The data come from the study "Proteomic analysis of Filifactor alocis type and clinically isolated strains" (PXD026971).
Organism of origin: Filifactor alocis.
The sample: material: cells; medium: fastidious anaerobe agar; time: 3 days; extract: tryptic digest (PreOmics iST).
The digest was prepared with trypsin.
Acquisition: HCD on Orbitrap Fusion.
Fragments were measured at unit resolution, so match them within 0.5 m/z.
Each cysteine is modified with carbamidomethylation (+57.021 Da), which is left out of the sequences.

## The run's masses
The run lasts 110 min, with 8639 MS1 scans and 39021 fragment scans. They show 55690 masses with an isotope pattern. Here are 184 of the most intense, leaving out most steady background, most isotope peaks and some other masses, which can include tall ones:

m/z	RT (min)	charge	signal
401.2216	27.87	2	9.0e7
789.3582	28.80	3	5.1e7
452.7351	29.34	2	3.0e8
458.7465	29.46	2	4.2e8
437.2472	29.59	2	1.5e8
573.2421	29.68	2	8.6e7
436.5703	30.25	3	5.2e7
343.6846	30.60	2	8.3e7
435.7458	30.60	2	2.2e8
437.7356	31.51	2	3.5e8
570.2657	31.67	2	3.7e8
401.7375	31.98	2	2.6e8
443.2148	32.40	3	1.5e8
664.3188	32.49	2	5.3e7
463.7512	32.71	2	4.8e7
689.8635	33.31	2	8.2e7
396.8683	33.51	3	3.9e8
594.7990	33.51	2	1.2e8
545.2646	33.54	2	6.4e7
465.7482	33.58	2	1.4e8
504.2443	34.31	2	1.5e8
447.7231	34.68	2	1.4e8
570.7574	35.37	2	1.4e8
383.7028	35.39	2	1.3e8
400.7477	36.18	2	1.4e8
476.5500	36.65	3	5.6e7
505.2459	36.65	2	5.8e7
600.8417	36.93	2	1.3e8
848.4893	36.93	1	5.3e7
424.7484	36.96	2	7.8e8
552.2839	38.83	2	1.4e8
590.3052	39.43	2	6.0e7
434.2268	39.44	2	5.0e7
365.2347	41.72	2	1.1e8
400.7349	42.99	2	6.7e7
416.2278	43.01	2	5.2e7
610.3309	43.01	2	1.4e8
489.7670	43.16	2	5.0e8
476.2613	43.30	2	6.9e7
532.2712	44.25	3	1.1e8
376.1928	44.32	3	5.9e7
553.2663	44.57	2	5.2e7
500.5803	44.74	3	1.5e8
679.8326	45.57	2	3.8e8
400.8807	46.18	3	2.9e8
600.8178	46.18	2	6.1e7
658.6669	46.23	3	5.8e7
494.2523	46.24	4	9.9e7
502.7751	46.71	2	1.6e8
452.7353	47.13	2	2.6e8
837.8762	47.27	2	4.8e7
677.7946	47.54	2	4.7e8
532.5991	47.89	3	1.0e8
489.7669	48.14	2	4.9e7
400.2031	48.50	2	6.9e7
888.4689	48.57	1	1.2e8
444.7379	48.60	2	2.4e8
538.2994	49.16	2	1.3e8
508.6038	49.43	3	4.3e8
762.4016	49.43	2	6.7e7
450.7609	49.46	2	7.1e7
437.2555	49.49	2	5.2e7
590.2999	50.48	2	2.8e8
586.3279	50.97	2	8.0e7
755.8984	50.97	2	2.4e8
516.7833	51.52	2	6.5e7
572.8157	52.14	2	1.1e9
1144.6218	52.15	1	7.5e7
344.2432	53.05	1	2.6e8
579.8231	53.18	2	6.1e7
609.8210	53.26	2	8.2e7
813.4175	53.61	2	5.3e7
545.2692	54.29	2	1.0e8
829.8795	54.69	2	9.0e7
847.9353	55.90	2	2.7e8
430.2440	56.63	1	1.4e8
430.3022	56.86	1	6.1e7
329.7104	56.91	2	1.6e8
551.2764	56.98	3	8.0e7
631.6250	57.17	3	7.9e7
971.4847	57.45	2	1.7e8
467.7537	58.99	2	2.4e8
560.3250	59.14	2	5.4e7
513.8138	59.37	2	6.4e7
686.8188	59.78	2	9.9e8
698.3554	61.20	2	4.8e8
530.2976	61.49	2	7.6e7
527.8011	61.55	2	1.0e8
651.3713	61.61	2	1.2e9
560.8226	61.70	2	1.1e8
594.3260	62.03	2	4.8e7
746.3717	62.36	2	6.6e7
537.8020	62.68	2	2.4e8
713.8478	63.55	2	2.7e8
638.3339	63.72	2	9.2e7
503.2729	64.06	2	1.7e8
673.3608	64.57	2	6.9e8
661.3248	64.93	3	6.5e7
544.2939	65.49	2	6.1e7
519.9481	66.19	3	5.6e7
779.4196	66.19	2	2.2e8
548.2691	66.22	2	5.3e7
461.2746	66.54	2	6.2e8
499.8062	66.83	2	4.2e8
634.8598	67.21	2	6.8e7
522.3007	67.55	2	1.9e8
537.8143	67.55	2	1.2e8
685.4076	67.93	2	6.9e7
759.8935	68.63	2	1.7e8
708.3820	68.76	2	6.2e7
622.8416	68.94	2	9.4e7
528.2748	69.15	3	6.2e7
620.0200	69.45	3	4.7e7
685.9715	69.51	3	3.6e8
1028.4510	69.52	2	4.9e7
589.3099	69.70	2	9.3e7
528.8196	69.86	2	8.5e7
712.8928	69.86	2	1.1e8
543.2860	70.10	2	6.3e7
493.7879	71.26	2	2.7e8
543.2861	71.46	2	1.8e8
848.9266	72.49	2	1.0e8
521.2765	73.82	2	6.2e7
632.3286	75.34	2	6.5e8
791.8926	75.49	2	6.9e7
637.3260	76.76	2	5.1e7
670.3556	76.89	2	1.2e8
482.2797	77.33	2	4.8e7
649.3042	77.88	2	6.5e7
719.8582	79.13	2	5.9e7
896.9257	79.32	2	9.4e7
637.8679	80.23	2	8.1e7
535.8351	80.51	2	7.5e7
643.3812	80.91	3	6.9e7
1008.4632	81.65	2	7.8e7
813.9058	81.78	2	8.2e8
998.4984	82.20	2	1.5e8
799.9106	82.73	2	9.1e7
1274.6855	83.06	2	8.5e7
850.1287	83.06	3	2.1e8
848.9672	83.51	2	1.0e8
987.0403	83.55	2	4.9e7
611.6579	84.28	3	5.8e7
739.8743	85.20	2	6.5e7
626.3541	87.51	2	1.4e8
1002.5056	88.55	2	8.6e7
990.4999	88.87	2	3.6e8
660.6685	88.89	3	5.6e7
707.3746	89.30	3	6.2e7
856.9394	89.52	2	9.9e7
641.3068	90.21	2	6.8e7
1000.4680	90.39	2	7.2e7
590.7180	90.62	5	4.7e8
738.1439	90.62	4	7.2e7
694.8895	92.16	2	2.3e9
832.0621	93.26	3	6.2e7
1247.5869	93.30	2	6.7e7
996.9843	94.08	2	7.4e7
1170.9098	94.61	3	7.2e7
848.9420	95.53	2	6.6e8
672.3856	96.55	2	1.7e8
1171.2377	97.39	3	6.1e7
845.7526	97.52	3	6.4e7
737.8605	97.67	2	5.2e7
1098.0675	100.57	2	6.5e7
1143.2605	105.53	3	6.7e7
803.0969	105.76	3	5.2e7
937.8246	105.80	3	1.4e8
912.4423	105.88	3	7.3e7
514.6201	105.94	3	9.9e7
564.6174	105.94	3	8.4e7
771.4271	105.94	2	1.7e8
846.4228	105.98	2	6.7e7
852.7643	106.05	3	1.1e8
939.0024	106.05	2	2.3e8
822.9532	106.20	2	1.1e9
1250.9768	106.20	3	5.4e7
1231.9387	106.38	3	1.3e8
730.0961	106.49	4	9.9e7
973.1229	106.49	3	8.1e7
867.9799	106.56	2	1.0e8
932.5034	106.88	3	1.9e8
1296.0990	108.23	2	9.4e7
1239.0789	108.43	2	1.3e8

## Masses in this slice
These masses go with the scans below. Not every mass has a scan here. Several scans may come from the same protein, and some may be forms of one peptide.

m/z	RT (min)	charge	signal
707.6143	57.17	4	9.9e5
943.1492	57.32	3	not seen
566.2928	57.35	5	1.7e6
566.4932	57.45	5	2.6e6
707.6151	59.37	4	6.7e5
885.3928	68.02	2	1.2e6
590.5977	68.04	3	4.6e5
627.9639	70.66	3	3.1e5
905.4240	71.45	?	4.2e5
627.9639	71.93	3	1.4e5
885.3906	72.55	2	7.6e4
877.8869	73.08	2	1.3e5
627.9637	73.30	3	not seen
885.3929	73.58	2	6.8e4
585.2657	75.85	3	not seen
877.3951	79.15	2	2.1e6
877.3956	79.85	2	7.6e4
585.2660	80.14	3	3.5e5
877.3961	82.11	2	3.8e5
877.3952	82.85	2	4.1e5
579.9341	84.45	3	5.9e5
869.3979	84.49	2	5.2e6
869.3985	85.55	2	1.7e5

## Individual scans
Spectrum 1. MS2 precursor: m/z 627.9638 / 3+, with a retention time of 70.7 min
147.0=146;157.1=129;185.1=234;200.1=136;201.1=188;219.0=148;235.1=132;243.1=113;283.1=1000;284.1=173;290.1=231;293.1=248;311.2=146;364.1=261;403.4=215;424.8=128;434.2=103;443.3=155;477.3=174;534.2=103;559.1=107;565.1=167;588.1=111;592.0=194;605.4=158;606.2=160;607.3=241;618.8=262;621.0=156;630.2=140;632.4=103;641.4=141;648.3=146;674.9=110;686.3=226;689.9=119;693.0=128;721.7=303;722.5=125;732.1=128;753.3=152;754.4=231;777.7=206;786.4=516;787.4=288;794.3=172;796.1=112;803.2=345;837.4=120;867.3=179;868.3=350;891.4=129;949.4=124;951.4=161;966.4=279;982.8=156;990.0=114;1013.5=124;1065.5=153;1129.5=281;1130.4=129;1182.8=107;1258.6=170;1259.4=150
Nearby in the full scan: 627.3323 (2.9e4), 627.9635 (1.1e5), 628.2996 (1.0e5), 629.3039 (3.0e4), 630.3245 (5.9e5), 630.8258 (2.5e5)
Identified fragments: 147.0 [y1]; 283.1 [a2]; 293.1 [b2-18]; 311.2 [b2]; 434.2 [y7^2+]; 477.3 [y4]; 606.2 [y5 or b5-18]; 686.3 [y11^2+]; 721.7 [y12^2+]; 753.3 [y6 or b6]; 786.4 [y13^2+]; 867.3 [y7]; 868.3 [b14^2+ or y14^2+]; 949.4 [y8-17]; 966.4 [y8]; 1129.5 [y9 or b9]; 1258.6 [y10]; 1259.4 [y10 isotope]
Call: FYEAIEYVNM[Oxidation]EMAKK - 0.98
From: Arginine biosynthesis bifunctional protein ArgJ (argJ, D6GTX8)

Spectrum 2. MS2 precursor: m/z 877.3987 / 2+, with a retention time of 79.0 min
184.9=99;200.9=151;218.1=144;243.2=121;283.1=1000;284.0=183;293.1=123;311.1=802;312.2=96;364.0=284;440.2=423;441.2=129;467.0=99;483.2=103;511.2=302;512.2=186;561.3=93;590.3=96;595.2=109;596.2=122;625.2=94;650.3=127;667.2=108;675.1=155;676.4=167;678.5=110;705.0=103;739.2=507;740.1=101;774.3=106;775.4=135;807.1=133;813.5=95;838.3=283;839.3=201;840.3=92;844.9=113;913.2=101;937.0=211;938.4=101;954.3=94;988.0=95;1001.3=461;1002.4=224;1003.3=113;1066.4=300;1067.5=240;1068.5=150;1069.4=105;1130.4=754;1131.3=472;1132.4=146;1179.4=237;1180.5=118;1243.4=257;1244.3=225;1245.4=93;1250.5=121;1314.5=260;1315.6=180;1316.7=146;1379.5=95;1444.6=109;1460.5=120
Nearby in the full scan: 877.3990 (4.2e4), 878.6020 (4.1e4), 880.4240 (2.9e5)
Relative to scan 1, the neutral mass is about 128.09 Da lighter. Shared peaks include scan 1's b2. Moved by the same mass: scan 1's y7 to 739.2 (y6 here), y8 to 838.3 (y7 here), y10 to 1130.4 (y9 here).
Identified fragments: 218.1 [y2]; 283.1 [a2]; 293.1 [b2-18]; 311.1 [b2]; 440.2 [b3]; 441.2 [b3 isotope]; 483.2 [a4]; 511.2 [b4]; 596.2 [a5]; 625.2 [y5]; 739.2 [y6]; 740.1 [y6 isotope]; 838.3 [y7]; 1001.3 [y8]; 1002.4 [y8 isotope]; 1130.4 [y9]; 1131.3 [y9 isotope]; 1243.4 [y10 or b10-17]; 1314.5 [y11]; 1315.6 [y11 isotope]
Call: FYEAIEYVNMEM[Oxidation]AK - 0.55; else FYEAIEYVNM[Oxidation]EMAK - 0.40
From: Arginine biosynthesis bifunctional protein ArgJ (argJ, D6GTX8)

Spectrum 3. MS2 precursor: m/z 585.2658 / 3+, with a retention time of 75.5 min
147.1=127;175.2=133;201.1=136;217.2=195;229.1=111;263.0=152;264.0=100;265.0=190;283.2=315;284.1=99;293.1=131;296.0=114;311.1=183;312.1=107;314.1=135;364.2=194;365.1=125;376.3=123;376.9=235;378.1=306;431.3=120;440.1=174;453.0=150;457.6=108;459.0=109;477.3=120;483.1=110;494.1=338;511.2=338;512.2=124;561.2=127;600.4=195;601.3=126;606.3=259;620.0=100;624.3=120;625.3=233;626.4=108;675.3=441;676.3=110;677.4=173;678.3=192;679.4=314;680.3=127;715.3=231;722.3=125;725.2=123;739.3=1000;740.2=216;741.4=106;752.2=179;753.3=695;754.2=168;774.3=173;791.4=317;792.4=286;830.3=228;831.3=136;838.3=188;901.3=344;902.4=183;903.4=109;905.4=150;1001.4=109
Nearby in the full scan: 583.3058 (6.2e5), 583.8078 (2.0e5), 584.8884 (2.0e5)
Compared with scan 1, this peptide measures about 128.09 Da lighter. Shared peaks include scan 1's b2 and y1. Shifted by that mass: that scan's y7 to 739.3 (y6 here), y8 to 838.3 (y7 here).
Identified fragments: 147.1 [y1]; 201.1 [y2-17]; 283.2 [a2]; 293.1 [b2-18]; 311.1 [b2]; 440.1 [b3]; 483.1 [a4]; 494.1 [y4]; 511.2 [b4]; 512.2 [b4 isotope]; 606.3 [b5-18]; 624.3 [b5]; 625.3 [y5]; 626.4 [y5 isotope]; 722.3 [y12^2+ or y6-17]; 739.3 [y6]; 740.2 [y6 isotope]; 753.3 [b6]; 754.2 [b6 isotope]; 838.3 [y7]; 1001.4 [y8]
Call: FYEAIEYVNMEM[Oxidation]AK - 0.98
From: Arginine biosynthesis bifunctional protein ArgJ (argJ, D6GTX8)

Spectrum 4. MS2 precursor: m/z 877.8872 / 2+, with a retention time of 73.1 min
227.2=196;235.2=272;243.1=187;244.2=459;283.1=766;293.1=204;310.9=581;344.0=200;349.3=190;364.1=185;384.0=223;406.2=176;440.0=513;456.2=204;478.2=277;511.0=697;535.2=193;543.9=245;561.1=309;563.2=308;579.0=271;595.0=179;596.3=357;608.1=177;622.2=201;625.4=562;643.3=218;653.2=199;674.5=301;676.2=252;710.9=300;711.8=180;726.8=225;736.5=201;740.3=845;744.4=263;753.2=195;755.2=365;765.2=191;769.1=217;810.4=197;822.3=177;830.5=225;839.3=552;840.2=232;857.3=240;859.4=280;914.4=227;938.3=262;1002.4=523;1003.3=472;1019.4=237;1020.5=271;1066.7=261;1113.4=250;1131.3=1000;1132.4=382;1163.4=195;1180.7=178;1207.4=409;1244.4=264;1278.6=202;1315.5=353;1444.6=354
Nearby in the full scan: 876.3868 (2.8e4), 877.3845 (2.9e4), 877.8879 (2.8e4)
Relative to scan 3, this peptide measures about 0.98 Da heavier. The peaks in common include that scan's b2, b3, b4, b6 and y5.
Identified fragments: 283.1 [a2]; 293.1 [b2-18]; 310.9 [b2]; 349.3 [y3]; 440.0 [b3]; 478.2 [y4]; 511.0 [b4]; 596.3 [a5]; 625.4 [y5]; 740.3 [y6]; 753.2 [b6]; 822.3 [y7-17]; 839.3 [y7]; 840.2 [y7 isotope]; 1002.4 [y8]; 1113.4 [b9-17 or y9-18]; 1131.3 [y9]; 1132.4 [y9 isotope]; 1244.4 [y10]; 1315.5 [y11]; 1444.6 [y12]
Call: FYEAIEYVN[Deamidated]M[Oxidation]EMAK - 0.95
From: Arginine biosynthesis bifunctional protein ArgJ (argJ, D6GTX8)

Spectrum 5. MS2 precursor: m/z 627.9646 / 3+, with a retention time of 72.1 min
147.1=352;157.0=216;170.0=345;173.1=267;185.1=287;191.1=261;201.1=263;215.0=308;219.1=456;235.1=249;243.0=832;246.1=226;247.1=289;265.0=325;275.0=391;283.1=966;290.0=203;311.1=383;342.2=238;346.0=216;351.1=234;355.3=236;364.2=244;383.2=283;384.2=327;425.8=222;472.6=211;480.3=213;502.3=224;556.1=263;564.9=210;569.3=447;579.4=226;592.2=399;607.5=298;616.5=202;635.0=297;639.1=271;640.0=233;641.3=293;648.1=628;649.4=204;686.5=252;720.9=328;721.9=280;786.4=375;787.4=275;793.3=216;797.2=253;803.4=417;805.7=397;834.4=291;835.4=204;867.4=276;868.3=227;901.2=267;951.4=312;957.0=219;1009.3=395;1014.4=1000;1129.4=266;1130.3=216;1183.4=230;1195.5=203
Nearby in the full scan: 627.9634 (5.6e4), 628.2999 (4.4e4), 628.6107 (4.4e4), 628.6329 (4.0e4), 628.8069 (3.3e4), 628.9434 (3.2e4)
Same precursor as scan 1. A modification may sit on another residue here, which would move the fragments between the two sites. Shared peaks include scan 1's b2, y1, y7 and y13^2+.
Identified fragments: 147.1 [y1]; 275.0 [y2]; 283.1 [a2]; 290.0 [y7^3+]; 311.1 [b2]; 346.0 [y3]; 686.5 [y11^2+ or b11-18^2+]; 786.4 [y13^2+]; 867.4 [y7]; 1129.4 [b9 or y9]
Call: FYEAIEYVNMEM[Oxidation]AKK - 0.55; else FYEAIEYVNM[Oxidation]EMAKK - 0.40
From: Arginine biosynthesis bifunctional protein ArgJ (argJ, D6GTX8)

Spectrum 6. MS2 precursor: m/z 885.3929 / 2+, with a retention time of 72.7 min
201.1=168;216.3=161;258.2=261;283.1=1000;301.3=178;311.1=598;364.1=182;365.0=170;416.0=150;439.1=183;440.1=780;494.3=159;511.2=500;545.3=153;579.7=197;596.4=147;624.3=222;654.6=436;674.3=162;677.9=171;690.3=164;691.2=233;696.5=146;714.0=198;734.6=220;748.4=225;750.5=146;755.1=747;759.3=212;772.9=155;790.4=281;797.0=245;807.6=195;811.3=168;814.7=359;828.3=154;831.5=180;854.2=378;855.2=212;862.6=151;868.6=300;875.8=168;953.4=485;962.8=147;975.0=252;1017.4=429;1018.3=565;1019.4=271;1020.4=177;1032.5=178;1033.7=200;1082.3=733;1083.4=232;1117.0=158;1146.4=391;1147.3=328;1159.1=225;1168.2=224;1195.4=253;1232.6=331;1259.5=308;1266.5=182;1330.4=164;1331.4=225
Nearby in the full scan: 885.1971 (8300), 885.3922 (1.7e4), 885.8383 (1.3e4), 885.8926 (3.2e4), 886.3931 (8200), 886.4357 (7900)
Compared with scan 3, the neutral mass is about 16.00 Da heavier. Recurring here: that scan's b2, b3, b4 and b5. Moved by the same mass: scan 3's y6 to 755.1, y7 to 854.2, y8 to 1017.4.
Identified fragments: 201.1 [y2-17]; 283.1 [a2]; 311.1 [b2]; 440.1 [b3]; 511.2 [b4]; 624.3 [b5]; 755.1 [y6]; 854.2 [y7]; 855.2 [y7 isotope]; 1017.4 [y8]; 1146.4 [y9]; 1147.3 [y9 isotope]; 1259.5 [y10]; 1330.4 [y11]
Call: FYEAIEYVNM[Oxidation]EM[Oxidation]AK - 0.99
From: Arginine biosynthesis bifunctional protein ArgJ (argJ, D6GTX8)

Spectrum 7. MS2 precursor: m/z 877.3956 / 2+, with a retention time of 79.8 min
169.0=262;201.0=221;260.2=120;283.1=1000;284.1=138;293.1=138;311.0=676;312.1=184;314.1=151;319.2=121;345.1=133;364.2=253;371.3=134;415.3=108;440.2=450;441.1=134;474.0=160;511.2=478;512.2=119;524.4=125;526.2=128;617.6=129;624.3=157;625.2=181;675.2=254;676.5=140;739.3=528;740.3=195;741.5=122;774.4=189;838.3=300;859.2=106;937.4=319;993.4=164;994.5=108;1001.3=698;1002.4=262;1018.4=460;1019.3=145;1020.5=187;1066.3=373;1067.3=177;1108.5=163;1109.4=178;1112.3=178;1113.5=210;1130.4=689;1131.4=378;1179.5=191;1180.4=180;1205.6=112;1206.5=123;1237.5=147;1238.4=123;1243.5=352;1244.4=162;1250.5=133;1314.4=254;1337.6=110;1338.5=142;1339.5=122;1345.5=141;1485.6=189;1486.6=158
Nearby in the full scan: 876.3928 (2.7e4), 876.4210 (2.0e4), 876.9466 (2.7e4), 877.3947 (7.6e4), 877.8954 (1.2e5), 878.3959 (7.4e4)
The same neutral mass as scan 3, at another charge, but 4 min later. The peaks in common include scan 3's b2, b3, b4, b5, y5, y6, y7 and y8.
Identified fragments: 201.0 [y2-17]; 283.1 [a2]; 293.1 [b2-18]; 311.0 [b2]; 440.2 [b3]; 441.1 [b3 isotope]; 511.2 [b4]; 512.2 [b4 isotope]; 624.3 [b5]; 625.2 [y5]; 739.3 [y6]; 740.3 [y6 isotope]; 838.3 [y7]; 1001.3 [y8]; 1002.4 [y8 isotope]; 1112.3 [b9-17 or y9-18]; 1130.4 [y9]; 1131.4 [y9 isotope]; 1243.5 [y10]; 1244.4 [y10 isotope]; 1314.4 [y11]
Call: FYEAIEYVNMEM[Oxidation]AK - 0.65; else FYEAIEYVNM[Oxidation]EMAK - 0.35
From: Arginine biosynthesis bifunctional protein ArgJ (argJ, D6GTX8)

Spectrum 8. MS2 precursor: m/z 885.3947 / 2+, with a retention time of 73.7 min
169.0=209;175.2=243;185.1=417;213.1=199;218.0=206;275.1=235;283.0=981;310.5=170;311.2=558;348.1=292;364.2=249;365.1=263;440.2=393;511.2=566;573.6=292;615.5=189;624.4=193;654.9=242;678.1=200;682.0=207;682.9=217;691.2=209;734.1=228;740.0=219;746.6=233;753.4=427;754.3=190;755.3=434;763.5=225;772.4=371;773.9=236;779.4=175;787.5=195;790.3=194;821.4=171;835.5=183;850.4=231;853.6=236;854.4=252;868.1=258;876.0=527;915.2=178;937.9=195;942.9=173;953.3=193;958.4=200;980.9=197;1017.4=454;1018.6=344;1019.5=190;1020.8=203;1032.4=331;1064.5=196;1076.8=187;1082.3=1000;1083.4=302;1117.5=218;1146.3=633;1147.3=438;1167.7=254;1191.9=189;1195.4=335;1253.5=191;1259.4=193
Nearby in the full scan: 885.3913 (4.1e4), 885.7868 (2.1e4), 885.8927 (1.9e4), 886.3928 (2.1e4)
Same precursor as scan 6. Recurring here: that scan's b2, b3, b4, b5, y6, y7, y8 and y9.
Identified fragments: 218.0 [y2]; 283.0 [a2]; 311.2 [b2]; 365.1 [y3]; 440.2 [b3]; 511.2 [b4]; 573.6 [y9^2+]; 624.4 [b5]; 753.4 [b6]; 754.3 [b6 isotope]; 755.3 [y6]; 854.4 [y7]; 876.0 [prec-18^2+]; 1017.4 [y8]; 1146.3 [y9]; 1147.3 [y9 isotope]; 1259.4 [y10 or b10-17]
Call: FYEAIEYVNM[Oxidation]EM[Oxidation]AK - 0.99
From: Arginine biosynthesis bifunctional protein ArgJ (argJ, D6GTX8)

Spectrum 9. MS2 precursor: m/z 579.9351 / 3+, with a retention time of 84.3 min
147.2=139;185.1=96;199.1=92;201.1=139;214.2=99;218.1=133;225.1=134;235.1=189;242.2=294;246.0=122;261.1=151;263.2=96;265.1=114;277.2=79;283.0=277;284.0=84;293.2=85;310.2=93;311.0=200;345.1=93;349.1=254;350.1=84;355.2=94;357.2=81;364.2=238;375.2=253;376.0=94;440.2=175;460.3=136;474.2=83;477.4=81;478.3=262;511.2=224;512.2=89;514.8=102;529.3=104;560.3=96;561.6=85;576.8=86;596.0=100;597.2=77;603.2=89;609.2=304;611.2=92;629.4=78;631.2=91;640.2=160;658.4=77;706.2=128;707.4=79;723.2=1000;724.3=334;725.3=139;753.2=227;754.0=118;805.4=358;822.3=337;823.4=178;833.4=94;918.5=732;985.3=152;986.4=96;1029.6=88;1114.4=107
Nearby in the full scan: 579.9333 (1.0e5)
Compared with scan 3, the neutral mass is about 15.99 Da lighter. Shared peaks include scan 3's b2, b3, b4, b6 and y1. Moved by the same mass: scan 3's y4 to 478.3, y5 to 609.2, y6 to 723.2, y7 to 822.3, y8 to 985.3.
Identified fragments: 147.2 [y1]; 218.1 [y2]; 283.0 [a2]; 311.0 [b2]; 349.1 [y3]; 350.1 [y3 isotope]; 440.2 [b3]; 478.3 [y4]; 511.2 [b4]; 512.2 [b4 isotope]; 609.2 [y5]; 631.2 [b10^2+]; 706.2 [y6-17]; 723.2 [y6]; 724.3 [y6 isotope]; 753.2 [b6]; 754.0 [b6 isotope]; 822.3 [y7]; 823.4 [y7 isotope]; 985.3 [y8]; 986.4 [y8 isotope]; 1114.4 [y9]
Call: FYEAIEYVNMEMAK - 0.99
From: Arginine biosynthesis bifunctional protein ArgJ (argJ, D6GTX8)

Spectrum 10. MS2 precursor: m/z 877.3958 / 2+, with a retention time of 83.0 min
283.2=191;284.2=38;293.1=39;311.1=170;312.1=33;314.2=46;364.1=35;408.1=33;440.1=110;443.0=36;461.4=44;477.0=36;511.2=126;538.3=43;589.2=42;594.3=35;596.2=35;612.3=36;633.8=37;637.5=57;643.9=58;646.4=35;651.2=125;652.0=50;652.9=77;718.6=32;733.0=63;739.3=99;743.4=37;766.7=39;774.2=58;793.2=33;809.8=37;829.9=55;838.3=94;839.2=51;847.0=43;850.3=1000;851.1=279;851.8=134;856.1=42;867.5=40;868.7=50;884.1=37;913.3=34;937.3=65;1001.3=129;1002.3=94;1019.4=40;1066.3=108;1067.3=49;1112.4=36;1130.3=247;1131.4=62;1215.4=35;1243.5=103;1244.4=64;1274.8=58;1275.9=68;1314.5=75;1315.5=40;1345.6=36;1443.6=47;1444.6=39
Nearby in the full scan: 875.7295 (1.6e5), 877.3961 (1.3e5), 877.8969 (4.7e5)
Same neutral mass as scan 3, at another charge, but 7 min later. A modification may sit on another residue here, which would move the fragments between the two sites. The peaks in common include that scan's b2, b3, b4, y6, y7 and y8.
Identified fragments: 283.2 [a2]; 293.1 [b2-18]; 311.1 [b2]; 440.1 [b3]; 511.2 [b4]; 596.2 [a5]; 739.3 [y6]; 838.3 [y7]; 839.2 [y7 isotope]; 1001.3 [y8]; 1002.3 [y8 isotope]; 1130.3 [y9]; 1131.4 [y9 isotope]; 1243.5 [y10]; 1244.4 [y10 isotope]; 1443.6 [y12]; 1444.6 [y12 isotope]
Call: FYEAIEYVNM[Oxidation]EMAK - 0.60; else FYEAIEYVNMEM[Oxidation]AK - 0.35
From: Arginine biosynthesis bifunctional protein ArgJ (argJ, D6GTX8)

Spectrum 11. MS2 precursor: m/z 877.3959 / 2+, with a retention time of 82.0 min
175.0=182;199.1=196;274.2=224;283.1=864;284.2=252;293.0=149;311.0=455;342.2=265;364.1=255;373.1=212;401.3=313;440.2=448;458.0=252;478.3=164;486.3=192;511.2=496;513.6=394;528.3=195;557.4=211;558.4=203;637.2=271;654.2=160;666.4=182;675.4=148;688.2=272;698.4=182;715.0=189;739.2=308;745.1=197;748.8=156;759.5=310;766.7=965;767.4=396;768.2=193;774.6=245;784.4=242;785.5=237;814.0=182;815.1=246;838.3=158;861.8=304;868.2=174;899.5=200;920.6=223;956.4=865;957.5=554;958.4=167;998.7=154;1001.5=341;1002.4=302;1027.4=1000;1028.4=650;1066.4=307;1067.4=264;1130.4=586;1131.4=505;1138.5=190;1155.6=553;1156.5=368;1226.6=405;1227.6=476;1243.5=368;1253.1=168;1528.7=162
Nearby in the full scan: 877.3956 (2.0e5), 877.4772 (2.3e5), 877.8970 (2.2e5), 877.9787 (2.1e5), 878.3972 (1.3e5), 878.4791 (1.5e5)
Same neutral mass as scan 3, at another charge, but 6 min later. A modification may sit on another residue here, which would move the fragments between the two sites. Shared peaks include scan 3's b2, b3, b4, y6, y7 and y8.
Identified fragments: 283.1 [a2]; 293.0 [b2-18]; 311.0 [b2]; 440.2 [b3]; 478.3 [y4]; 511.2 [b4]; 739.2 [y6]; 838.3 [y7]; 868.2 [prec-18^2+]; 1001.5 [y8]; 1130.4 [y9]; 1131.4 [y9 isotope]; 1243.5 [y10]
Call: FYEAIEYVNM[Oxidation]EMAK - 0.90; else FYEAIEYVNMEM[Oxidation]AK - 0.10
From: Arginine biosynthesis bifunctional protein ArgJ (argJ, D6GTX8)

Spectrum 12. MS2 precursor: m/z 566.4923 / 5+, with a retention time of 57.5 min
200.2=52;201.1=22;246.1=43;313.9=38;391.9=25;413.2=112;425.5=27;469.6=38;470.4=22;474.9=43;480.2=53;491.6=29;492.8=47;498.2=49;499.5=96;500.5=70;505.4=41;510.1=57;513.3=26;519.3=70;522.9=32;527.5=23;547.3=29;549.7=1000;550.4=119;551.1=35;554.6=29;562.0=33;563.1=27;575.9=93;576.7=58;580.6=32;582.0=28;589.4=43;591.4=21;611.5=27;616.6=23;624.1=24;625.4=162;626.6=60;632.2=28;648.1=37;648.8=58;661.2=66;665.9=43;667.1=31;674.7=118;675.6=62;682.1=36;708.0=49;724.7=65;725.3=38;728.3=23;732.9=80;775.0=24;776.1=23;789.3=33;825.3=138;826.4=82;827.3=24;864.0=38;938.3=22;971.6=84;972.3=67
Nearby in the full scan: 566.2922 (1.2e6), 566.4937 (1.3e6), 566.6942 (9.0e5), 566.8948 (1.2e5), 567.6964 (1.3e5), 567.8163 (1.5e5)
Identified fragments: 246.1 [y2]; 413.2 [y7^2+]; 498.2 [y4]; 499.5 [b5]; 575.9 [b12^2+]; 625.4 [b13^2+]; 674.7 [b14^2+]; 728.3 [y6]; 825.3 [y7]; 826.4 [y7 isotope]
Call: KIAADGEGASHLVVVEAQNLPTEHDAR picked at isotope +1 - 0.60; else KIAADGEGASHLVVVEAQN[Deamidated]LPTEHDAR - 0.25
From: Arginine biosynthesis bifunctional protein ArgJ (argJ, D6GTX8)

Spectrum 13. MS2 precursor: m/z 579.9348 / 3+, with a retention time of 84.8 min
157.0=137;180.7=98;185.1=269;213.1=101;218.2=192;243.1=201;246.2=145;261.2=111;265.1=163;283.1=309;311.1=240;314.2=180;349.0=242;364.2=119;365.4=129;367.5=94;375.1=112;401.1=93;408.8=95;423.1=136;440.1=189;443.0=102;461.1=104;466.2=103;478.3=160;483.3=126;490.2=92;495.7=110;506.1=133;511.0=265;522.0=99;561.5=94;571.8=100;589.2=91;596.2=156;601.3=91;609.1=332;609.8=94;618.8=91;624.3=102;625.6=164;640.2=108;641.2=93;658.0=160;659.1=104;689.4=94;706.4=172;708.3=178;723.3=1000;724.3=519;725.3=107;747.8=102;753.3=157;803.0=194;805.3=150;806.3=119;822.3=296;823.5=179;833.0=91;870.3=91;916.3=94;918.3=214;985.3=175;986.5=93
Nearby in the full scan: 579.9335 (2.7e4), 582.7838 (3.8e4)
The same precursor as scan 9 and at about the same time. The peaks in common include scan 9's b6, y2, y3, y4, y5, y6, y7 and y8.
Identified fragments: 218.2 [y2]; 283.1 [a2]; 311.1 [b2]; 349.0 [y3]; 440.1 [b3]; 478.3 [y4]; 609.1 [y5]; 624.3 [b5]; 723.3 [y6]; 724.3 [y6 isotope]; 753.3 [b6]; 822.3 [y7]; 823.5 [y7 isotope]; 916.3 [b7]; 985.3 [y8]; 986.5 [y8 isotope]
Call: FYEAIEYVNMEMAK - 0.99
From: Arginine biosynthesis bifunctional protein ArgJ (argJ, D6GTX8)

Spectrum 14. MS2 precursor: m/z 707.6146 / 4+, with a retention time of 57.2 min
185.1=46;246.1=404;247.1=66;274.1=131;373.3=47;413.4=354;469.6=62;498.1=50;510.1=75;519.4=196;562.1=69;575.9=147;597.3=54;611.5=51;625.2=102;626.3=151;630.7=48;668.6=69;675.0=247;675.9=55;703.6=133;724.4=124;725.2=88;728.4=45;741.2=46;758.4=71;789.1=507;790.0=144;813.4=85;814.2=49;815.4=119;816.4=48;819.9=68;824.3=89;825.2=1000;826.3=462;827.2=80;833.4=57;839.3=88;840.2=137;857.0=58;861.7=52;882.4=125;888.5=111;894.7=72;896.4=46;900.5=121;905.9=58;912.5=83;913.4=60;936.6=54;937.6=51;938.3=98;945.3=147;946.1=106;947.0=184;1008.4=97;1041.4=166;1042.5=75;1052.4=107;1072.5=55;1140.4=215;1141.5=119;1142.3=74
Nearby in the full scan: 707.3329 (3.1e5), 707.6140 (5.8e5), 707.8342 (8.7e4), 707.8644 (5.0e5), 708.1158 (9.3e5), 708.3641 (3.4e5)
Identified fragments: 246.1 [y2]; 413.4 [y7^2+]; 469.6 [y8^2+]; 498.1 [y4]; 519.4 [b11^2+]; 575.9 [b12^2+]; 625.2 [b13^2+]; 626.3 [y11^2+]; 675.0 [b14^2+]; 724.4 [b15^2+ or b8-18]; 728.4 [y6]; 789.1 [b16^2+]; 813.4 [b9]; 814.2 [b9 isotope]; 815.4 [b17-18^2+ or y23^3+]; 824.3 [b17^2+]; 825.2 [y7]; 826.3 [y7 isotope]; 839.3 [y15^2+ or y24^3+]; 882.4 [b10-18]; 888.5 [b18^2+]; 900.5 [b10 or y26^3+]; 938.3 [y8]; 945.3 [b19^2+]; 1008.4 [y18^2+]; 1052.4 [y9]
Call: KIAADGEGASHLVVVEAQNLPTEHDAR - 0.99
From: Arginine biosynthesis bifunctional protein ArgJ (argJ, D6GTX8)

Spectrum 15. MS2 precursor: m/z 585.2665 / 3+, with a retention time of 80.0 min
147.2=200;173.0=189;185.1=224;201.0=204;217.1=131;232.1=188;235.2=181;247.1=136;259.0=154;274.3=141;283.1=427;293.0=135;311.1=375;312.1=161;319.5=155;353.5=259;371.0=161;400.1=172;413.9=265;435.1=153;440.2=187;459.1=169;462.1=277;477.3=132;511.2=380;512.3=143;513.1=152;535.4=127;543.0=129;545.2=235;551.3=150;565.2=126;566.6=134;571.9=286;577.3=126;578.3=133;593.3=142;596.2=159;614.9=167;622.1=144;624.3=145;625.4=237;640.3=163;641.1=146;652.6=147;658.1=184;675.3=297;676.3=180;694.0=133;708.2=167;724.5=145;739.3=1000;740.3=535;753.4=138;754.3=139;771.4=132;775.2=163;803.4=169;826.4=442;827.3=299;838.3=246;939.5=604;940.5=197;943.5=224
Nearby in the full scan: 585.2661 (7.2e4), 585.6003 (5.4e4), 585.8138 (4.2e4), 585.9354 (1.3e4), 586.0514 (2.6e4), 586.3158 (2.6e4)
Same neutral mass as scan 11, in a different charge state, but 2 min earlier. A modification may sit on another residue here, which would move the fragments between the two sites. Shared peaks include that scan's b2, b3, b4, y6 and y7.
Identified fragments: 147.2 [y1]; 283.1 [a2]; 293.0 [b2-18]; 311.1 [b2]; 440.2 [b3]; 511.2 [b4]; 512.3 [b4 isotope]; 624.3 [b5]; 625.4 [y5]; 658.1 [y11^2+]; 739.3 [y6]; 740.3 [y6 isotope]; 753.4 [b6]; 838.3 [y7]
Call: FYEAIEYVNMEM[Oxidation]AK - 0.60; else FYEAIEYVNM[Oxidation]EMAK - 0.35
From: Arginine biosynthesis bifunctional protein ArgJ (argJ, D6GTX8)

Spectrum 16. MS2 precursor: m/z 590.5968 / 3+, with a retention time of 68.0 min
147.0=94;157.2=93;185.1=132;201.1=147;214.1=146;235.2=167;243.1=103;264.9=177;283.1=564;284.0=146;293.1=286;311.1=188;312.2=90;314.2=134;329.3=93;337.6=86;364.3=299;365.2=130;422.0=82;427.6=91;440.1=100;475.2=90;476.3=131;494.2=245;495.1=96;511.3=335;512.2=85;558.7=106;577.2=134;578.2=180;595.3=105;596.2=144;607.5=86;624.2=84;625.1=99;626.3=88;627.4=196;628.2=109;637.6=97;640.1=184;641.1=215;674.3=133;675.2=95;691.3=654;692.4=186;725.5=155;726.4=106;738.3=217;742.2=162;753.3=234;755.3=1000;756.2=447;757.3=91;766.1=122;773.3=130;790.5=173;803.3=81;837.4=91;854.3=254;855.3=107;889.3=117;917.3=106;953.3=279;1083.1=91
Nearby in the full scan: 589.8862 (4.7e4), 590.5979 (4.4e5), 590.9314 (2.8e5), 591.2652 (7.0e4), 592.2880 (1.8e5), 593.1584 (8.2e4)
Same neutral mass as scan 6, at another charge, but 5 min earlier. The peaks in common include scan 6's b2, b3, b4, b5, y6 and y7.
Identified fragments: 147.0 [y1]; 201.1 [y2-17]; 283.1 [a2]; 311.1 [b2]; 427.6 [y7^2+]; 440.1 [b3]; 494.2 [y4]; 495.1 [y4 isotope]; 511.3 [b4]; 512.2 [b4 isotope]; 596.2 [a5]; 624.2 [b5]; 641.1 [y5]; 753.3 [b6]; 755.3 [y6]; 756.2 [y6 isotope]; 854.3 [y7]; 855.3 [y7 isotope]
Call: FYEAIEYVNM[Oxidation]EM[Oxidation]AK - 0.99
From: Arginine biosynthesis bifunctional protein ArgJ (argJ, D6GTX8)

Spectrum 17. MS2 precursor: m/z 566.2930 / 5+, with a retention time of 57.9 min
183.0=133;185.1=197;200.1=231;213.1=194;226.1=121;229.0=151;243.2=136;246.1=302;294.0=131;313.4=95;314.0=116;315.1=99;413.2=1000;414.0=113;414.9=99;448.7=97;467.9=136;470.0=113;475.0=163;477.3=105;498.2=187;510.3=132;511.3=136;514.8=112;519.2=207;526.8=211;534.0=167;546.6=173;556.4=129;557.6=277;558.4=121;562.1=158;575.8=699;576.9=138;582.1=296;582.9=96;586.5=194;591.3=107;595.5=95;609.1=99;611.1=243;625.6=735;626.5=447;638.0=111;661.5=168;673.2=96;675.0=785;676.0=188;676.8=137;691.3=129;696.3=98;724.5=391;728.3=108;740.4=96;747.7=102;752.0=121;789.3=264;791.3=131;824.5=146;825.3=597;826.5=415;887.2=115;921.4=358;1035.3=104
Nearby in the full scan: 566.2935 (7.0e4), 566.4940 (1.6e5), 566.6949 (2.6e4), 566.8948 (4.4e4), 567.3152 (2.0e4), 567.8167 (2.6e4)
The same neutral mass as scan 14, at another charge. Shared peaks include that scan's b13^2+, b14^2+, b17^2+, y2, y4, y6, y7 and y7^2+.
Identified fragments: 246.1 [y2]; 413.2 [y7^2+]; 498.2 [y4]; 519.2 [b11^2+]; 556.4 [b6]; 575.8 [b12^2+]; 625.6 [b13^2+]; 675.0 [b14^2+]; 724.5 [b15^2+]; 728.3 [y6]; 740.4 [y13^2+]; 824.5 [b17^2+]; 825.3 [y7]; 921.4 [y8-17]
Call: KIAADGEGASHLVVVEAQNLPTEHDAR - 0.99
From: Arginine biosynthesis bifunctional protein ArgJ (argJ, D6GTX8)

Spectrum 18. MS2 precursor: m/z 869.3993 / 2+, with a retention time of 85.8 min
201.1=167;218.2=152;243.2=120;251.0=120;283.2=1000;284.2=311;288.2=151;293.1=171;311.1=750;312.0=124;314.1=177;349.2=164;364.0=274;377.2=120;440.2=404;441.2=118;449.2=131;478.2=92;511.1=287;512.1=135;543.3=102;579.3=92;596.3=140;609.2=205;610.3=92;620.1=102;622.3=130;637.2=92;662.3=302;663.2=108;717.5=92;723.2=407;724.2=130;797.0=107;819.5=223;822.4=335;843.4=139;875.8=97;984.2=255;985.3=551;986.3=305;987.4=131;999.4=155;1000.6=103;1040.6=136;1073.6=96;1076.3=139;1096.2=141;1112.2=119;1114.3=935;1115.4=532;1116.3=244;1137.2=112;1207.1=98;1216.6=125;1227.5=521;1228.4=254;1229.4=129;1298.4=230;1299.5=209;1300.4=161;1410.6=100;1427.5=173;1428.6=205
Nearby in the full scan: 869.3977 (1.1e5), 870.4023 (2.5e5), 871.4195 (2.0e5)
Same neutral mass as scan 9, in a different charge state. The peaks in common include that scan's y2, y3, y4, y5, y6, y7, y8 and y9.
Identified fragments: 201.1 [y2-17]; 218.2 [y2]; 283.2 [a2]; 293.1 [b2-18]; 311.1 [b2]; 349.2 [y3]; 440.2 [b3]; 441.2 [b3 isotope]; 478.2 [y4]; 511.1 [b4]; 596.3 [a5]; 609.2 [y5]; 610.3 [y5 isotope]; 723.2 [y6]; 724.2 [y6 isotope]; 822.4 [y7]; 985.3 [y8]; 986.3 [y8 isotope]; 1114.3 [y9]; 1115.4 [y9 isotope]; 1227.5 [y10]; 1228.4 [y10 isotope]; 1298.4 [y11]; 1299.5 [y11 isotope]; 1410.6 [y12-17]; 1427.5 [y12]
Call: FYEAIEYVNMEMAK - 0.99
From: Arginine biosynthesis bifunctional protein ArgJ (argJ, D6GTX8)

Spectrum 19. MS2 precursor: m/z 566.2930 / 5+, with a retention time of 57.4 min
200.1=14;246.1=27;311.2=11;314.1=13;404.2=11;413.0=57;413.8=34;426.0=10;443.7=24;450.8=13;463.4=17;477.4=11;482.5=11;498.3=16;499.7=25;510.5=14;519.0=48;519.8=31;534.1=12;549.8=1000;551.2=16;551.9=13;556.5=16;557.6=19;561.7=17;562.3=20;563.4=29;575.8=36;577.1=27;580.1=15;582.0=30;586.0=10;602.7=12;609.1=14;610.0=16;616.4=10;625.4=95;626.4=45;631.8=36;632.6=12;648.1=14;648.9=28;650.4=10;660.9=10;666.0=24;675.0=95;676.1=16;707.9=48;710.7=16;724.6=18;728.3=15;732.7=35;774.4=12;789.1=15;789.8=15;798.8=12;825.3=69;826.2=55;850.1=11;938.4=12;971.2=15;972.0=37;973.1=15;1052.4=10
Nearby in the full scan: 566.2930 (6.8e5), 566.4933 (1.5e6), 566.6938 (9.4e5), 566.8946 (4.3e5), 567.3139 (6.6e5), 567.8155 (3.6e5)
Same precursor as scan 17. The peaks in common include scan 17's b12^2+, b13^2+, b14^2+, y2, y7 and y7^2+.
Identified fragments: 246.1 [y2]; 413.0 [y7^2+]; 549.8 [b17^3+]; 575.8 [b12^2+]; 625.4 [b13^2+]; 666.0 [b14-18^2+]; 675.0 [b14^2+]; 825.3 [y7]
Call: KIAADGEGASHLVVVEAQNLPTEHDAR - 0.99
From: Arginine biosynthesis bifunctional protein ArgJ (argJ, D6GTX8)

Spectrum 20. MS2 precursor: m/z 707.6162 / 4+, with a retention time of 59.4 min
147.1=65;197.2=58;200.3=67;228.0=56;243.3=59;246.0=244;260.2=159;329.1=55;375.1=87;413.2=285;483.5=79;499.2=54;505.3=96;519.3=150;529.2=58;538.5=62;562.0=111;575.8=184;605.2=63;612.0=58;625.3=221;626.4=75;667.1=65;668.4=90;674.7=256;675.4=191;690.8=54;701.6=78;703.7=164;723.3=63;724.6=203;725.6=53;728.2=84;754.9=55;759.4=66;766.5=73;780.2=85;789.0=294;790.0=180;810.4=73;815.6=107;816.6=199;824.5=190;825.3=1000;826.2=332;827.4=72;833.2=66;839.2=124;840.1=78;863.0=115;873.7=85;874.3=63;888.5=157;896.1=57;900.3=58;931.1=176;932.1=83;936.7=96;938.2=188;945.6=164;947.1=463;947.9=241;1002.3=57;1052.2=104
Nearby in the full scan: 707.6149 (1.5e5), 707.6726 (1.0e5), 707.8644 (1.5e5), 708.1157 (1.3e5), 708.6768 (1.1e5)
The same precursor as scan 14, but 2 min later. Recurring here: scan 14's b18^2+, b19^2+, y2, y6, y7, y7^2+, y8 and y9.
Identified fragments: 228.0 [y2-18]; 246.0 [y2]; 413.2 [y7^2+]; 499.2 [b5]; 519.3 [b11^2+]; 575.8 [b12^2+]; 625.3 [b13^2+]; 668.4 [b20^3+ or b7-17]; 674.7 [b14^2+]; 690.8 [y12^2+]; 724.6 [b15^2+]; 728.2 [y6]; 789.0 [b16^2+]; 815.6 [y23^3+ or b17-18^2+]; 824.5 [b17^2+]; 825.3 [y7]; 826.2 [y7 isotope]; 839.2 [y15^2+ or y24^3+]; 863.0 [y25^3+]; 888.5 [b18^2+]; 896.1 [y16^2+]; 900.3 [b10]; 938.2 [y8]; 945.6 [b19^2+]; 1052.2 [y9]
Call: KIAADGEGASHLVVVEAQNLPTEHDAR - 0.99
From: Arginine biosynthesis bifunctional protein ArgJ (argJ, D6GTX8)

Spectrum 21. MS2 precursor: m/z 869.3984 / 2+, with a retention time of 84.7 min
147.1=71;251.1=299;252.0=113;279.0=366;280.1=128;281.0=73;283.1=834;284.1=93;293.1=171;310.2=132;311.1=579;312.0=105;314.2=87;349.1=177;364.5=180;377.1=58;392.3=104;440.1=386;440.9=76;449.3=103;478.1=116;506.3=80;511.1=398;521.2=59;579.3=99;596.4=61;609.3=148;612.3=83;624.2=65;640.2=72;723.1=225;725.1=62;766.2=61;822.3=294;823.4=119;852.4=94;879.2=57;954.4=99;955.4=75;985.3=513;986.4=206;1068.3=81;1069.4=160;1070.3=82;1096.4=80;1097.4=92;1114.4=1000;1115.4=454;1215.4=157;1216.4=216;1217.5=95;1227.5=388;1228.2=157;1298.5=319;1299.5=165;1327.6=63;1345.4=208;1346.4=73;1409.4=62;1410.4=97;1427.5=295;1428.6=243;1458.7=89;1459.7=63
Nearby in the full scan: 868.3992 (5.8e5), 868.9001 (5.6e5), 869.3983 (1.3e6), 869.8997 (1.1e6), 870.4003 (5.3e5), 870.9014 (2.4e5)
Same neutral mass as scan 13, at another charge and at about the same time. The peaks in common include that scan's b3, b5, y3, y4, y5, y6, y7 and y8.
Identified fragments: 147.1 [y1]; 283.1 [a2]; 293.1 [b2-18]; 311.1 [b2]; 349.1 [y3]; 440.1 [b3]; 440.9 [b3 isotope]; 478.1 [y4]; 511.1 [b4]; 596.4 [a5]; 609.3 [y5]; 624.2 [b5]; 723.1 [y6]; 822.3 [y7]; 823.4 [y7 isotope]; 985.3 [y8]; 986.4 [y8 isotope]; 1096.4 [y9-18]; 1097.4 [y9-17]; 1114.4 [y9]; 1115.4 [y9 isotope]; 1227.5 [y10]; 1298.5 [y11]; 1299.5 [y11 isotope]; 1409.4 [y12-18]; 1427.5 [y12]; 1428.6 [y12 isotope]
Call: FYEAIEYVNMEMAK - 0.99
From: Arginine biosynthesis bifunctional protein ArgJ (argJ, D6GTX8)

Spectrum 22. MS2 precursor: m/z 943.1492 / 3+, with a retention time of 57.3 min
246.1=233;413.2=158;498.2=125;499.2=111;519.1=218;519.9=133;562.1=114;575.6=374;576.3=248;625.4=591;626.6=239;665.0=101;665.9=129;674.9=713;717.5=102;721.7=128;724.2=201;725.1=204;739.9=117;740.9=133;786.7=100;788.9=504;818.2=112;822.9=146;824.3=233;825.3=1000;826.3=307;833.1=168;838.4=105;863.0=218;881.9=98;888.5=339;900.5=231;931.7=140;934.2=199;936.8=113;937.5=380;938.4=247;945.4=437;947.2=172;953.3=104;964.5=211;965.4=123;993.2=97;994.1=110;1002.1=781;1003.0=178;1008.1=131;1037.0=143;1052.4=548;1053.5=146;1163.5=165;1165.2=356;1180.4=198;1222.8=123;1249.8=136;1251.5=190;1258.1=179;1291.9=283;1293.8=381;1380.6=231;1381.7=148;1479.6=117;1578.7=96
Same neutral mass as scan 17, at another charge. Recurring here: that scan's b12^2+, b13^2+, b14^2+, b17^2+, y2, y4, y7 and y7^2+.
Identified fragments: 246.1 [y2]; 413.2 [y7^2+]; 498.2 [y4]; 519.1 [b11^2+]; 575.6 [b12^2+]; 625.4 [b13^2+]; 665.9 [b14-18^2+]; 674.9 [b14^2+]; 724.2 [b15^2+ or b8-18]; 788.9 [b16^2+]; 824.3 [b17^2+]; 825.3 [y7]; 826.3 [y7 isotope]; 863.0 [y25^3+]; 888.5 [b18^2+]; 900.5 [b10 or y26^3+]; 938.4 [y8]; 945.4 [b19^2+]; 964.5 [y17^2+]; 993.2 [b20-18^2+]; 1002.1 [b20^2+]; 1008.1 [y18^2+]; 1052.4 [y9]; 1053.5 [y9 isotope]; 1163.5 [y10-17]; 1165.2 [y22^2+]; 1180.4 [y10]; 1222.8 [y23^2+]; 1251.5 [y11]; 1258.1 [y24^2+]; 1291.9 [b25^2+]; 1293.8 [y25^2+]; 1380.6 [y12]; 1381.7 [y12 isotope]; 1479.6 [y13]; 1578.7 [y14]
Call: KIAADGEGASHLVVVEAQNLPTEHDAR - 0.99
From: Arginine biosynthesis bifunctional protein ArgJ (argJ, D6GTX8)

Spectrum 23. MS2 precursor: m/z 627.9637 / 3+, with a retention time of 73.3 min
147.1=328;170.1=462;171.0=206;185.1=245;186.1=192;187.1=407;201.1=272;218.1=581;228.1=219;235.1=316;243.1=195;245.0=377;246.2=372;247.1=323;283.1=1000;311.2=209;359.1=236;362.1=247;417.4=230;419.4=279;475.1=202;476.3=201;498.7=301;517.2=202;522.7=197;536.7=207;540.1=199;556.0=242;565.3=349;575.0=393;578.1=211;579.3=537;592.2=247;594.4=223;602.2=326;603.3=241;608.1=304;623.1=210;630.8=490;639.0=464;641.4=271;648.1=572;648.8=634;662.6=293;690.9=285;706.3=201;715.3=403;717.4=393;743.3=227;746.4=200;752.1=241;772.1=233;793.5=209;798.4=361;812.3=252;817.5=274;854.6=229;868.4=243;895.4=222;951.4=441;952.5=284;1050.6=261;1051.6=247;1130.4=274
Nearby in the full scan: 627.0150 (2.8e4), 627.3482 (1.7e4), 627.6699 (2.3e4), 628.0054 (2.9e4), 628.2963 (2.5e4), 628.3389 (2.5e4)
Identified fragments: 147.1 [y1]; 201.1 [y2-17]; 218.1 [y2]; 522.7 [b8^2+]; 868.4 [b14^2+ or y14-18^2+]; 1130.4 [y9]
Call: KFYEAIEYVNM[Oxidation]EMAK - 0.55; else FYEAIEYVNMEM[Oxidation]AKK - 0.05
From: Arginine biosynthesis bifunctional protein ArgJ (argJ, D6GTX8), if the peptide is right

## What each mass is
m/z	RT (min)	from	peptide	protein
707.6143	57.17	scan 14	KIAADGEGASHLVVVEAQNLPTEHDAR	argJ
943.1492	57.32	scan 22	KIAADGEGASHLVVVEAQNLPTEHDAR	argJ
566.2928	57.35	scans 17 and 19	KIAADGEGASHLVVVEAQNLPTEHDAR	argJ
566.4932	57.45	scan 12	KIAADGEGASHLVVVEAQNLPTEHDAR picked at isotope +1 (uncertain)	argJ
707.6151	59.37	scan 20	KIAADGEGASHLVVVEAQNLPTEHDAR	argJ
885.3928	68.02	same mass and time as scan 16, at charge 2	FYEAIEYVNM[Oxidation]EM[Oxidation]AK	argJ
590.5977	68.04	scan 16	FYEAIEYVNM[Oxidation]EM[Oxidation]AK	argJ
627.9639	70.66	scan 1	FYEAIEYVNM[Oxidation]EMAKK	argJ
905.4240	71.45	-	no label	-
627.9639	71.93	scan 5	FYEAIEYVNMEM[Oxidation]AKK (site uncertain)	argJ
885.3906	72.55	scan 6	FYEAIEYVNM[Oxidation]EM[Oxidation]AK	argJ
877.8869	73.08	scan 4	FYEAIEYVN[Deamidated]M[Oxidation]EMAK	argJ
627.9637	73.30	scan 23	KFYEAIEYVNM[Oxidation]EMAK (uncertain)	argJ, if the peptide is right
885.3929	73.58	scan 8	FYEAIEYVNM[Oxidation]EM[Oxidation]AK	argJ
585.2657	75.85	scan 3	FYEAIEYVNMEM[Oxidation]AK	argJ
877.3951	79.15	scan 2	FYEAIEYVNMEM[Oxidation]AK (site uncertain)	argJ
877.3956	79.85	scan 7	FYEAIEYVNMEM[Oxidation]AK (site uncertain)	argJ
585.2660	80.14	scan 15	FYEAIEYVNMEM[Oxidation]AK (site uncertain)	argJ
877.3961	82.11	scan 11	FYEAIEYVNM[Oxidation]EMAK (site uncertain)	argJ
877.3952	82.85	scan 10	FYEAIEYVNM[Oxidation]EMAK (site uncertain)	argJ
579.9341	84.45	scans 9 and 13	FYEAIEYVNMEMAK	argJ
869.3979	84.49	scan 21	FYEAIEYVNMEMAK	argJ
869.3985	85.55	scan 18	FYEAIEYVNMEMAK	argJ

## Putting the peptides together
- Scans 1, 2, 3, 4, 5, 6, 7, 8, 9, 10, 11, 12, 13, 14, 15, 16, 17, 18, 19, 20, 21 and 22: 3 peptides of Arginine biosynthesis bifunctional protein ArgJ (argJ, D6GTX8). These scans cover residues 257-297 of its 408 residues. Scan 23 may belong here too.